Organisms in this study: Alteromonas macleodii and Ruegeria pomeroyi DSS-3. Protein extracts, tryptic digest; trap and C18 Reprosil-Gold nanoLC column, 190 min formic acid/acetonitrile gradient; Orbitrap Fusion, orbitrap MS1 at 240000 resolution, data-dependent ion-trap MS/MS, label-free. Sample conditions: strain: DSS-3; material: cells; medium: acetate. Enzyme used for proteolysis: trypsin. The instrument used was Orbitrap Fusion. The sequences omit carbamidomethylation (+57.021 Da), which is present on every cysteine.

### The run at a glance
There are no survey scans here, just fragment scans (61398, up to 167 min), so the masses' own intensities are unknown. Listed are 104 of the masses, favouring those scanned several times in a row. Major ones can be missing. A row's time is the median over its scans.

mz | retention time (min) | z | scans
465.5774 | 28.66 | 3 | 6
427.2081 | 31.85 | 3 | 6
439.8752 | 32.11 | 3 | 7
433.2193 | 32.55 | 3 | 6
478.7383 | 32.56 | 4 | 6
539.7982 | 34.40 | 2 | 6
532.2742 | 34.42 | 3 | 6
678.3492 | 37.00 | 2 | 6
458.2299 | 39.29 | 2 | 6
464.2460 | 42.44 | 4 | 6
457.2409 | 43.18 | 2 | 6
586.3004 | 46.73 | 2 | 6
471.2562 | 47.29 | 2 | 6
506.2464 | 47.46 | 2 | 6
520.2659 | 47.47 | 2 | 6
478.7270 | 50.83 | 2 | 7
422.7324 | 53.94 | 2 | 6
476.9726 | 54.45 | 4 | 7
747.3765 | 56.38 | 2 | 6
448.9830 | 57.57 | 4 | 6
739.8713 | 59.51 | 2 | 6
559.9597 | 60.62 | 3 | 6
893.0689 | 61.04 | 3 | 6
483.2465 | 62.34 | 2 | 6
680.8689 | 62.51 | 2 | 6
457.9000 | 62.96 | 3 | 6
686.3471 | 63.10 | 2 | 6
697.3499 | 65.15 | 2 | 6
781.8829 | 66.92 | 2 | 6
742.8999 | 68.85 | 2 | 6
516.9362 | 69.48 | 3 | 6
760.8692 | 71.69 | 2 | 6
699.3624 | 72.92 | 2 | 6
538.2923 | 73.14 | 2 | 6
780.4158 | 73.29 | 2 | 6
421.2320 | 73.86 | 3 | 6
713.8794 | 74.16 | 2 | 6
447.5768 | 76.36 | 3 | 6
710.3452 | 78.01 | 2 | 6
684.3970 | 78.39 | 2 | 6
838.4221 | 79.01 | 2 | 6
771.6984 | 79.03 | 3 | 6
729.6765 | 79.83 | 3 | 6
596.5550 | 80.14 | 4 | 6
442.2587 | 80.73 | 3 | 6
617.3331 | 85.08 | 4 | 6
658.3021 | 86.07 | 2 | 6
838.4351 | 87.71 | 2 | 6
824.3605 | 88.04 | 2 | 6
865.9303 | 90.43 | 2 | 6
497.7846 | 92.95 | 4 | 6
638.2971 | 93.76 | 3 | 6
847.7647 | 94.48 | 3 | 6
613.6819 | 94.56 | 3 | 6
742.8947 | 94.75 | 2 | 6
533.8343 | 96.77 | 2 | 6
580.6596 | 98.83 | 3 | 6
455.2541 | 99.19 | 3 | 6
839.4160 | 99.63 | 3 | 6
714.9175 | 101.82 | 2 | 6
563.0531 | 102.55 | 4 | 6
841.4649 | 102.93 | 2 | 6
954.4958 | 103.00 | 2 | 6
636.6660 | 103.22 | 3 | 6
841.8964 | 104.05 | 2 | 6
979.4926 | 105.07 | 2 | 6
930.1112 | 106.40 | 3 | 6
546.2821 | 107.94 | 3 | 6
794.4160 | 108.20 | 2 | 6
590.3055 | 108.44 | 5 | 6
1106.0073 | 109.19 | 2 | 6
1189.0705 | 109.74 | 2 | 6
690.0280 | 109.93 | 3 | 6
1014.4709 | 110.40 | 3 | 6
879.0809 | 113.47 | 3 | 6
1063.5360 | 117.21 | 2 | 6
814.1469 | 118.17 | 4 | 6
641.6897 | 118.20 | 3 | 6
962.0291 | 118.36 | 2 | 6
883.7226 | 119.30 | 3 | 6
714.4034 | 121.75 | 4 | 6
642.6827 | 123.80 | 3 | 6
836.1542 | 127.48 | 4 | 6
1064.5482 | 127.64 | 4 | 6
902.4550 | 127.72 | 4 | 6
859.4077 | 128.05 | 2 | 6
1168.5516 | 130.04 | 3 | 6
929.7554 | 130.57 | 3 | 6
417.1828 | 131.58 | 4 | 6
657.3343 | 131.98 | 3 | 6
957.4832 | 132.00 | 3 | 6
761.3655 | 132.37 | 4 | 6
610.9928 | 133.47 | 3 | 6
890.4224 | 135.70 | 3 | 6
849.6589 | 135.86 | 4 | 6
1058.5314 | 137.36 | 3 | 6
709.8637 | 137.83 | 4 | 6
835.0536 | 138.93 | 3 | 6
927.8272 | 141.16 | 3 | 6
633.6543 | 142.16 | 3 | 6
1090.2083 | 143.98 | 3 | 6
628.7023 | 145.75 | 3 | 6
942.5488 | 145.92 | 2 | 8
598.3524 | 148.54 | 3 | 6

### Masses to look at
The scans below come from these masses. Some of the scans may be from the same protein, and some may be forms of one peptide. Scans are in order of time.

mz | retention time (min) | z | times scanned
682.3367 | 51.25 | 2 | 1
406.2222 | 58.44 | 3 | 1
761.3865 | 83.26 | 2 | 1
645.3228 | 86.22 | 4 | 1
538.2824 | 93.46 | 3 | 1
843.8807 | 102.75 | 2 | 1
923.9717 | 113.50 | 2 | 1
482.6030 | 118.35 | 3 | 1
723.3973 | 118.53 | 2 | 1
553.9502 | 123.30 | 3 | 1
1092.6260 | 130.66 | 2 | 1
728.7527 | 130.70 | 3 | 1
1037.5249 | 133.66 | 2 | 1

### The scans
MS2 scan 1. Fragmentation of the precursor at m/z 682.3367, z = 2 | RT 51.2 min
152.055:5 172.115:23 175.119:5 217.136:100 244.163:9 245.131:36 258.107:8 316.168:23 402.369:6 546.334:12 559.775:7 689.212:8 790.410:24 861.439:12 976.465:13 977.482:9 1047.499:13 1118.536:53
Call: unknown
Part of the spectrum fits: MIAADAEDAATRK (2+), giving b(2) 245.131, b(3) 316.168, y(5) 546.334, y(7) 790.410, y(8) 861.439, y(9) 976.465

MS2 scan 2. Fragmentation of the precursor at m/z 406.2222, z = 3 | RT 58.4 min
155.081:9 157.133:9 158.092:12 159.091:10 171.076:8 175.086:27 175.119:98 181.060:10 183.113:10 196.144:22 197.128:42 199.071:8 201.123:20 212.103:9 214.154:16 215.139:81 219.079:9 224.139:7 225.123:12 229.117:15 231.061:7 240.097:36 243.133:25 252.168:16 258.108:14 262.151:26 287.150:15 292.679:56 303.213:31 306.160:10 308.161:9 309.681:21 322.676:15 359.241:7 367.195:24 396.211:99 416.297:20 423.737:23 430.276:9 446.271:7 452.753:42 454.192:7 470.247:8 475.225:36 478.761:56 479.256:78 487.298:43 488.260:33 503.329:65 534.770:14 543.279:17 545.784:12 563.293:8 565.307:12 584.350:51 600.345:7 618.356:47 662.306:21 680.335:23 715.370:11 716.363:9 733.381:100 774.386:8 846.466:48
Call: LEQLDDSLKR
Probability: 99%
What each peak is: {"y(1)": 175.119, "y(2)": 303.213, "y(3)": 416.297, "y(4)": 503.329, "y(4)²⁺": 252.168, "y(5)": 618.356, "y(5)²⁺": 309.681, "y(6)": 733.381, "y(6)²⁺": 367.195, "y(7)": 846.466, "y(7)²⁺": 423.737, "b(2)": 243.133, "y(1)-NH3": 158.092, "y(5)-H2O": 600.345, "y(6)-H2O": 715.370, "y(6)-NH3": 716.363, "y(8)-H2O²⁺": 478.761, "y(8)-NH3²⁺": 479.256, "y(9)-H2O²⁺": 543.279, "b(2)-H2O": 225.123, "a(2)": 215.139, "int SL-H2O": 183.113, "int SL": 201.123, "int LD": 229.117, "int DD": 231.061, "int EQ-H2O": 240.097, "int EQ": 258.108}

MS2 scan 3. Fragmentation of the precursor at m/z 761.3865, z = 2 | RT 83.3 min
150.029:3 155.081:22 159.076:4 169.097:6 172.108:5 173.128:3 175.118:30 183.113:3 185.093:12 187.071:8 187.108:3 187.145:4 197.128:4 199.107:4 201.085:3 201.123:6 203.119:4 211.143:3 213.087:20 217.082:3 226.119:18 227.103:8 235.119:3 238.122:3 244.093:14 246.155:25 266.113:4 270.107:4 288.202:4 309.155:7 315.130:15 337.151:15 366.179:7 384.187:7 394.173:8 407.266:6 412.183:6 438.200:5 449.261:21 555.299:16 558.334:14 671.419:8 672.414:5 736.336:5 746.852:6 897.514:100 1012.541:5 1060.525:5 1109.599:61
Call: GEGPAPDPEIAQALR with an M+1 precursor
Probability: 99%
What each peak is: {"y(1)": 175.118, "y(2)": 288.202, "y(5)": 558.334, "y(6)": 671.419, "y(8)": 897.514, "y(8)²⁺": 449.261, "y(9)": 1012.541, "y(10)": 1109.599, "y(10)²⁺": 555.299, "b(2)": 187.071, "b(3)": 244.093, "b(5)": 412.183, "b(5)-H2O": 394.173, "a(2)": 159.076, "a(5)": 384.187, "int GP": 155.081, "int PA": 169.097, "int PD-CO": 185.093, "int PE-CO": 199.107, "int PD": 213.087, "int GPA": 226.119, "int PE": 227.103}

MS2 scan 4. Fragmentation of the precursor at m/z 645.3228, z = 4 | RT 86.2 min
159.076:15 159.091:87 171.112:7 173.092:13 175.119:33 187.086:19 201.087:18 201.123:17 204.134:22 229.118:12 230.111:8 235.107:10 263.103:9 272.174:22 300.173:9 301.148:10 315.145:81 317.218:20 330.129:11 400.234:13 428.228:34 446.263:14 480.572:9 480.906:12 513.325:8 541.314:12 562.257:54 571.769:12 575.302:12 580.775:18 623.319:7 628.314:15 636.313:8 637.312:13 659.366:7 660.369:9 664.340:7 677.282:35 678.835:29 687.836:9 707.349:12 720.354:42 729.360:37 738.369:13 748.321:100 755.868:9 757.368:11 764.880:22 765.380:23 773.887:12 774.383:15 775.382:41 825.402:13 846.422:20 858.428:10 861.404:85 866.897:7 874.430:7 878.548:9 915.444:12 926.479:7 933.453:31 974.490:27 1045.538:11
Call: AAEGGHTLHQGTLTTAVSAEAEELGK
Probability: 99%
What each peak is: {"y(2)": 204.134, "y(3)": 317.218, "y(4)": 446.263, "y(5)": 575.302, "y(7)": 775.382, "y(8)": 846.422, "y(9)": 933.453, "b(9)": 874.430, "b(12)²⁺": 580.775, "b(13)²⁺": 637.312, "b(14)²⁺": 687.836, "b(15)²⁺": 738.369, "b(16)²⁺": 773.887, "y(7)-H2O": 757.368, "y(9)-H2O": 915.444, "b(12)-H2O²⁺": 571.769, "b(13)-H2O²⁺": 628.314, "b(14)-H2O²⁺": 678.835, "b(15)-H2O²⁺": 729.360, "b(16)-H2O²⁺": 764.880, "b(16)-NH3²⁺": 765.380, "b(18)-NH3²⁺": 858.428, "int EAE": 330.129, "b(16)²⁺ 13C": 774.383}
Likely co-fragmented peptide: GAWLLADGSQDR (2+), giving y(1) 175.119, b(3) 315.145, b(4) 428.228, b(5) 541.314, y(5) 562.257, y(6) 677.282, y(7) 748.321, y(8) 861.404, y(9) 974.490

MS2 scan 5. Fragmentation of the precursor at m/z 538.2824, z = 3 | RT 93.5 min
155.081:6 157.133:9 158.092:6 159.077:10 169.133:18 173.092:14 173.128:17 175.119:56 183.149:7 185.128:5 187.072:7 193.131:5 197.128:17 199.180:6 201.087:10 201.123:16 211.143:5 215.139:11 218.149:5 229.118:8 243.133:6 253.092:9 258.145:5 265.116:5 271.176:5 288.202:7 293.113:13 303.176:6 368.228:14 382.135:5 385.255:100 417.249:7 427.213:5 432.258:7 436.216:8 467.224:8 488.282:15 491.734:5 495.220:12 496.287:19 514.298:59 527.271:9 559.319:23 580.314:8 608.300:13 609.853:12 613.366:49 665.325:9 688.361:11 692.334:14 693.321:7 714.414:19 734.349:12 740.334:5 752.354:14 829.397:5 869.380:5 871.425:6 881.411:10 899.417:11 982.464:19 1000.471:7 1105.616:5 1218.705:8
Call: LEDHLGSFTVEPLR
Probability: 99%
What each peak is: {"y(1)": 175.119, "y(2)": 288.202, "y(3)": 385.255, "y(3)²⁺": 193.131, "y(4)": 514.298, "y(5)": 613.366, "y(6)": 714.414, "b(2)": 243.133, "b(4)": 495.220, "b(5)": 608.300, "b(6)": 665.325, "b(7)": 752.354, "b(8)": 899.417, "b(9)": 1000.471, "y(1)-NH3": 158.092, "y(2)-NH3": 271.176, "y(3)-NH3": 368.228, "y(4)-H2O": 496.287, "b(7)-H2O": 734.349, "b(8)-H2O": 881.411, "b(9)-H2O": 982.464, "b(9)-H2O²⁺": 491.734, "a(2)": 215.139, "a(4)": 467.224, "a(8)": 871.425, "int TV-CO": 173.128, "int PL-CO": 183.149, "int TV": 201.123, "int PL": 211.143, "int VE": 229.118, "int DH": 253.092, "int LGS": 258.145, "int EDH": 382.135}

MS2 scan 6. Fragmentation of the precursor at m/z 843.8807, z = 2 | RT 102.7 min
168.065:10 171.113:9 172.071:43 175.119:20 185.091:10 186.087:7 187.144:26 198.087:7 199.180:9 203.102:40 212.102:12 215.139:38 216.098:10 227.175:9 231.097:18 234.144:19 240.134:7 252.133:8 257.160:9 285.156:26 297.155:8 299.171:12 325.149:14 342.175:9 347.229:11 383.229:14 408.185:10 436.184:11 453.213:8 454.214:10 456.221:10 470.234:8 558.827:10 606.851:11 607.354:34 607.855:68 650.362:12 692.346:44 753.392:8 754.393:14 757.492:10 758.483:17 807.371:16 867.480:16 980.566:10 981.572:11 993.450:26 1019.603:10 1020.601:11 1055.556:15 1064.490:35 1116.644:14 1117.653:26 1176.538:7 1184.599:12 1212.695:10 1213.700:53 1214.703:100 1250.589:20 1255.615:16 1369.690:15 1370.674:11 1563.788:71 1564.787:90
Call: no confident match

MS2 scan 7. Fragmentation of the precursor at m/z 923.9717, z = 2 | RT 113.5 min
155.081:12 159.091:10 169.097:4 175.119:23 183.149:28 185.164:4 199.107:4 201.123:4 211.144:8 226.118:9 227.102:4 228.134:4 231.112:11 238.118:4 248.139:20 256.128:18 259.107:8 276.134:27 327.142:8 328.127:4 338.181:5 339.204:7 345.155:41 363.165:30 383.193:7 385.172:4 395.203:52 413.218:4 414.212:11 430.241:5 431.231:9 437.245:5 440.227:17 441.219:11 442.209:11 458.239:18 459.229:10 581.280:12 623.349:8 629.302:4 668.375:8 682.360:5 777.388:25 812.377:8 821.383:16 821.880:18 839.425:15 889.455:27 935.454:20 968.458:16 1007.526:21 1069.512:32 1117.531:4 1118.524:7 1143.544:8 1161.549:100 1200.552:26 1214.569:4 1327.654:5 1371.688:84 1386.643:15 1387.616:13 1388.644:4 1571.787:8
Call: QFSLPIPEGTPGLDYGR
Probability: 98%
What each peak is: {"y(1)": 175.119, "y(3)": 395.203, "y(7)": 777.388, "y(9)": 935.454, "y(11)": 1161.549, "y(11)²⁺": 581.280, "y(13)": 1371.688, "b(2)": 276.134, "b(3)": 363.165, "y(11)-H2O": 1143.544, "y(12)-NH3²⁺": 629.302, "b(2)-NH3": 259.107, "b(3)-H2O": 345.155, "b(4)-H2O": 458.239, "b(6)-H2O": 668.375, "a(2)": 248.139, "int PG": 155.081, "int LP-CO": 183.149, "int TP": 199.107, "int SL": 201.123, "int LP": 211.144, "int PE": 227.102, "int GTP-H2O": 238.118, "int GTP": 256.128, "int PGLD": 383.193, "int PEGT": 385.172}
Likely co-fragmented peptide: GFPGTWMTESESVVYR (2+), giving y(2) 338.181, y(5) 623.349, y(7) 839.425, y(9) 1069.512, y(10) 1200.552

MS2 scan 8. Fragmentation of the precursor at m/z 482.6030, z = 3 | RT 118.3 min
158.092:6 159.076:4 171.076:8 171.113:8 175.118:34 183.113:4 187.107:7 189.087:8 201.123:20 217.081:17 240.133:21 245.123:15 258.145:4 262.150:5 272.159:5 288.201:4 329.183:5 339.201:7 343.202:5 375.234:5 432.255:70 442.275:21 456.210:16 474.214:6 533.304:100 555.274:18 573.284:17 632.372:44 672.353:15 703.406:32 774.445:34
Call: TDVGTVVAAVTGLSR
Probability: 99%
What each peak is: {"y(1)": 175.118, "y(2)": 262.150, "y(3)": 375.234, "y(4)": 432.255, "y(5)": 533.304, "y(6)": 632.372, "y(7)": 703.406, "y(8)": 774.445, "b(2)": 217.081, "b(5)": 474.214, "b(6)": 573.284, "b(7)": 672.353, "y(1)-NH3": 158.092, "y(2)-NH3": 245.123, "y(7)-H2O²⁺": 343.202, "b(5)-H2O": 456.210, "b(6)-H2O": 555.274, "a(2)": 189.087, "int GT": 159.076, "int VA": 171.113, "int TV-H2O": 183.113, "int TV": 201.123, "int VGT-H2O": 240.133, "int VGT": 258.145, "int AVT": 272.159, "int AVTG": 329.183}

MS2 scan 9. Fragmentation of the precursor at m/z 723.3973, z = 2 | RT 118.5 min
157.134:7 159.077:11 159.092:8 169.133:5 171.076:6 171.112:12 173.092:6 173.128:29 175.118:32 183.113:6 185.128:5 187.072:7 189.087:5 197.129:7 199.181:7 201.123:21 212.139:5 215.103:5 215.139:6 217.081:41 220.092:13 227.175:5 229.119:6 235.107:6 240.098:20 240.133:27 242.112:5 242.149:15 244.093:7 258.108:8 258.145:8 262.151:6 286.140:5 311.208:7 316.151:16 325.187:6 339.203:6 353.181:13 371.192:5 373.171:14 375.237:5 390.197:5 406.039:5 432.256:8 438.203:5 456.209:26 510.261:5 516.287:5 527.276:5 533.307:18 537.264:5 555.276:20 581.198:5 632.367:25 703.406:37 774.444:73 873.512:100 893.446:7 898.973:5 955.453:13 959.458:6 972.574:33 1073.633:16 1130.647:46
Same neutral mass as scan 8, at another charge and at about the same time. The peaks in common include that scan's y(1), y(2), y(3), y(4), y(5), y(6), y(7) and y(8).
Call: TDVGTVVAAVTGLSR
Probability: 99%
What each peak is: {"y(1)": 175.118, "y(2)": 262.151, "y(3)": 375.237, "y(4)": 432.256, "y(5)": 533.307, "y(6)": 632.367, "y(7)": 703.406, "y(8)": 774.444, "y(9)": 873.512, "y(10)": 972.574, "y(11)": 1073.633, "y(12)": 1130.647, "b(2)": 217.081, "b(3)": 316.151, "b(4)": 373.171, "b(5)-H2O": 456.209, "b(6)-H2O": 555.276, "a(2)": 189.087, "int GT": 159.077, "int VA": 171.112, "int TV-CO": 173.128, "int TV-H2O": 183.113, "int TV": 201.123, "int DV": 215.103, "int VGT-H2O": 240.133, "int VAA": 242.149, "int VGT": 258.145}

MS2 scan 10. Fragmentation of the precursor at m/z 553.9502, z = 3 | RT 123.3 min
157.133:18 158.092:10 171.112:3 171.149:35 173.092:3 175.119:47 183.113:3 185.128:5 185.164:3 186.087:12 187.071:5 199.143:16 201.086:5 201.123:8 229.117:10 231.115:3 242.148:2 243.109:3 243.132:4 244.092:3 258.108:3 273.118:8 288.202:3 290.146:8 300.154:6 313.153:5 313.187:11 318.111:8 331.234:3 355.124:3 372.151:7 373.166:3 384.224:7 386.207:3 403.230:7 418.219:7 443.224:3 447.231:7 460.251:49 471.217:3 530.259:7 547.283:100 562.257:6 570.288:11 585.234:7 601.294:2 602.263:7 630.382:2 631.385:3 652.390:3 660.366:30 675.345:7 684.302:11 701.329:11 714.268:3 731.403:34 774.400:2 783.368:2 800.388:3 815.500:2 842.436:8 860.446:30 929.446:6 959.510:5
Call: VVNAGEMVEALSGLDR
Probability: 99%
What each peak is: {"y(1)": 175.119, "y(2)": 290.146, "y(3)": 403.230, "y(4)": 460.251, "y(5)": 547.283, "y(6)": 660.366, "y(7)": 731.403, "y(8)": 860.446, "y(9)": 959.510, "b(2)": 199.143, "b(3)": 313.187, "b(4)": 384.224, "b(6)": 570.288, "b(7)": 701.329, "b(8)": 800.388, "b(9)": 929.446, "y(1)-NH3": 158.092, "y(2)-NH3": 273.118, "y(3)-NH3": 386.207, "y(4)-NH3": 443.224, "y(5)-NH3": 530.259, "y(8)-H2O": 842.436, "y(11)-H2O²⁺": 601.294, "b(7)-NH3": 684.302, "b(8)-NH3": 783.368, "a(2)": 171.149, "int AL-CO": 157.133, "int GL": 171.112, "int EA-CO": 173.092, "int LS-H2O": 183.113, "int AL": 185.128, "int NA": 186.087, "int GE": 187.071, "int EA": 201.086, "int LS": 201.123, "int VE": 229.117, "int MV": 231.115, "int NAG": 243.109, "int AGE": 258.108, "int VEA": 300.154, "int GEM": 318.111, "int NAGE": 372.151}

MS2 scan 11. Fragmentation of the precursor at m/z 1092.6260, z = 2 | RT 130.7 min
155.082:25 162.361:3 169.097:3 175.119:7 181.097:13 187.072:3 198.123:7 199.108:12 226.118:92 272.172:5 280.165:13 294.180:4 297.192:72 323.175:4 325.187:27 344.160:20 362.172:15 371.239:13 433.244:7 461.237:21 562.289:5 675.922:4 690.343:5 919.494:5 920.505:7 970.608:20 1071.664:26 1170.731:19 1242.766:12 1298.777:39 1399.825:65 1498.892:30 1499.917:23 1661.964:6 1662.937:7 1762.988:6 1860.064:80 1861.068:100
Call: GPAVPTYVTGAVTPLIYLPVR
Probability: 99%
What each peak is: {"y(1)": 175.119, "y(3)": 371.239, "y(8)": 970.608, "y(9)": 1071.664, "y(10)": 1170.731, "y(12)": 1298.777, "y(13)": 1399.825, "y(14)": 1498.892, "y(15)": 1661.964, "y(16)": 1762.988, "y(17)": 1860.064, "b(2)": 155.082, "b(3)": 226.118, "b(4)": 325.187, "a(3)": 198.123, "a(4)": 297.192, "int PA": 169.097, "int PT-H2O": 181.097, "int PT": 199.108, "int PTY-H2O": 344.160, "int PTY": 362.172, "int VPTY": 461.237, "int PTYVT": 562.289, "y(17) 13C": 1861.068}

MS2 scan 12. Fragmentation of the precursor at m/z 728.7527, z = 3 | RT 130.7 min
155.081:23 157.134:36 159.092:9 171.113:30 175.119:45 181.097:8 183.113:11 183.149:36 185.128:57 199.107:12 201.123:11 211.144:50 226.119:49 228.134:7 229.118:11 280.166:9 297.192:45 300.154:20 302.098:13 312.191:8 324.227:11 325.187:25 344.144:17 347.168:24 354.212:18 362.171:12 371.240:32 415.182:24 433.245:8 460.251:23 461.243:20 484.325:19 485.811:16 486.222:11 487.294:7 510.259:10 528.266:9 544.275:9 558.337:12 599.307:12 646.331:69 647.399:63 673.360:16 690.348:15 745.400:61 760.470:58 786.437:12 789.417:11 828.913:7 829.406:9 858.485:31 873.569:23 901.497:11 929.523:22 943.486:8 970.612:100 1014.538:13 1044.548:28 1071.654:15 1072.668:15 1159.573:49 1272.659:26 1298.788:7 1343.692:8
The same neutral mass as scan 11, at another charge and at about the same time. Shared peaks include that scan's b(2), b(3), b(4), y(1), y(3), y(8), y(9) and y(12).
Call: GPAVPTYVTGAVTPLIYLPVR
Probability: 99%
What each peak is: {"y(1)": 175.119, "y(3)": 371.240, "y(4)": 484.325, "y(5)": 647.399, "y(6)": 760.470, "y(7)": 873.569, "y(8)": 970.612, "y(8)²⁺": 485.811, "y(9)": 1071.654, "y(12)": 1298.788, "b(2)": 155.081, "b(3)": 226.119, "b(4)": 325.187, "b(10)": 943.486, "b(11)": 1014.538, "y(3)-NH3": 354.212, "a(4)": 297.192, "int GAV": 228.134, "int TPL": 312.191, "int PLI": 324.227, "int PTY": 362.171, "int VPTY": 461.243, "int PLIY": 487.294}
Likely co-fragmented peptide: LALDDALVWIGDR (2+), giving b(2) 185.128, y(3) 347.168, y(4) 460.251, b(5) 528.266, b(6) 599.307, y(5) 646.331, y(6) 745.400, y(7) 858.485, y(8) 929.523, y(9) 1044.548, y(10) 1159.573, y(11) 1272.659, y(12) 1343.692

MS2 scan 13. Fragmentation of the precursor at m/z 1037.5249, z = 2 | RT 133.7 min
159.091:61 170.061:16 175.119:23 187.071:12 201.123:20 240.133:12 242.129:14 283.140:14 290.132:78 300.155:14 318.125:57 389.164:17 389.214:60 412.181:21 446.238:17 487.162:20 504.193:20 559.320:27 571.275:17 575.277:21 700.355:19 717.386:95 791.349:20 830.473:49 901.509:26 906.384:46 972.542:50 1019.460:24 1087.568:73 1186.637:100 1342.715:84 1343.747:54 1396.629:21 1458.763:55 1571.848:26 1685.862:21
Call: WMADLDGVVDAALGTGLNQK
Probability: 90%
What each peak is: {"y(3)": 389.214, "y(5)": 559.320, "y(7)": 717.386, "y(8)": 830.473, "y(9)": 901.509, "y(10)": 972.542, "y(11)": 1087.568, "y(12)": 1186.637, "y(14)": 1342.715, "y(17)": 1685.862, "b(2)": 318.125, "b(3)": 389.164, "b(4)": 504.193, "y(7)-NH3": 700.355, "a(2)": 290.132, "int AD": 187.071, "int ADL": 300.155, "imm(W)": 159.091}

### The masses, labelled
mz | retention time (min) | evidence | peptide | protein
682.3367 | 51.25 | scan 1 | no label | -
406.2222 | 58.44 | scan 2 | LEQLDDSLKR | Nodulation protein NodH (Q5LWI6)
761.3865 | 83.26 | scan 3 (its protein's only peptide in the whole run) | GEGPAPDPEIAQALR with an M+1 precursor | recO (rests on one peptide)
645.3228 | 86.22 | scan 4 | AAEGGHTLHQGTLTTAVSAEAEELGK | ABC transporter, permease protein (Q5LU14)
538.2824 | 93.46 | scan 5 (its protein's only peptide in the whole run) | LEDHLGSFTVEPLR | recO (rests on one peptide)
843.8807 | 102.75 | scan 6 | no label | -
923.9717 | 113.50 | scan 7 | QFSLPIPEGTPGLDYGR | Nodulation protein NodH (Q5LWI6)
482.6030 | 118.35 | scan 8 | TDVGTVVAAVTGLSR | ABC transporter, permease protein (Q5LU14)
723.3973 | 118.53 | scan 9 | TDVGTVVAAVTGLSR | ABC transporter, permease protein (Q5LU14)
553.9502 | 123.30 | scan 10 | VVNAGEMVEALSGLDR | Nodulation protein NodH (Q5LWI6)
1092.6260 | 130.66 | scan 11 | GPAVPTYVTGAVTPLIYLPVR | Nodulation protein NodH (Q5LWI6)
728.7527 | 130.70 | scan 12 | GPAVPTYVTGAVTPLIYLPVR | Nodulation protein NodH (Q5LWI6)
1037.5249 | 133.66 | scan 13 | WMADLDGVVDAALGTGLNQK | Nodulation protein NodH (Q5LWI6)

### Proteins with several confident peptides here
- Scans 2, 7, 10, 11, 12 and 13: 5 peptides of Nodulation protein NodH (SPO0034, Q5LWI6). These scans cover residues 197-206, 216-231, 245-265, 275-294 and 345-361 of its 479 residues.
- Scans 3 and 5: 2 peptides of DNA repair protein RecO (recO, Q5LNK7). These scans cover residues 62-75 and 193-207 of its 241 residues.
- Scans 4, 8 and 9: 2 peptides of ABC transporter, permease protein (SPO1245, Q5LU14). These scans cover residues 107-132 and 263-277 of its 310 residues.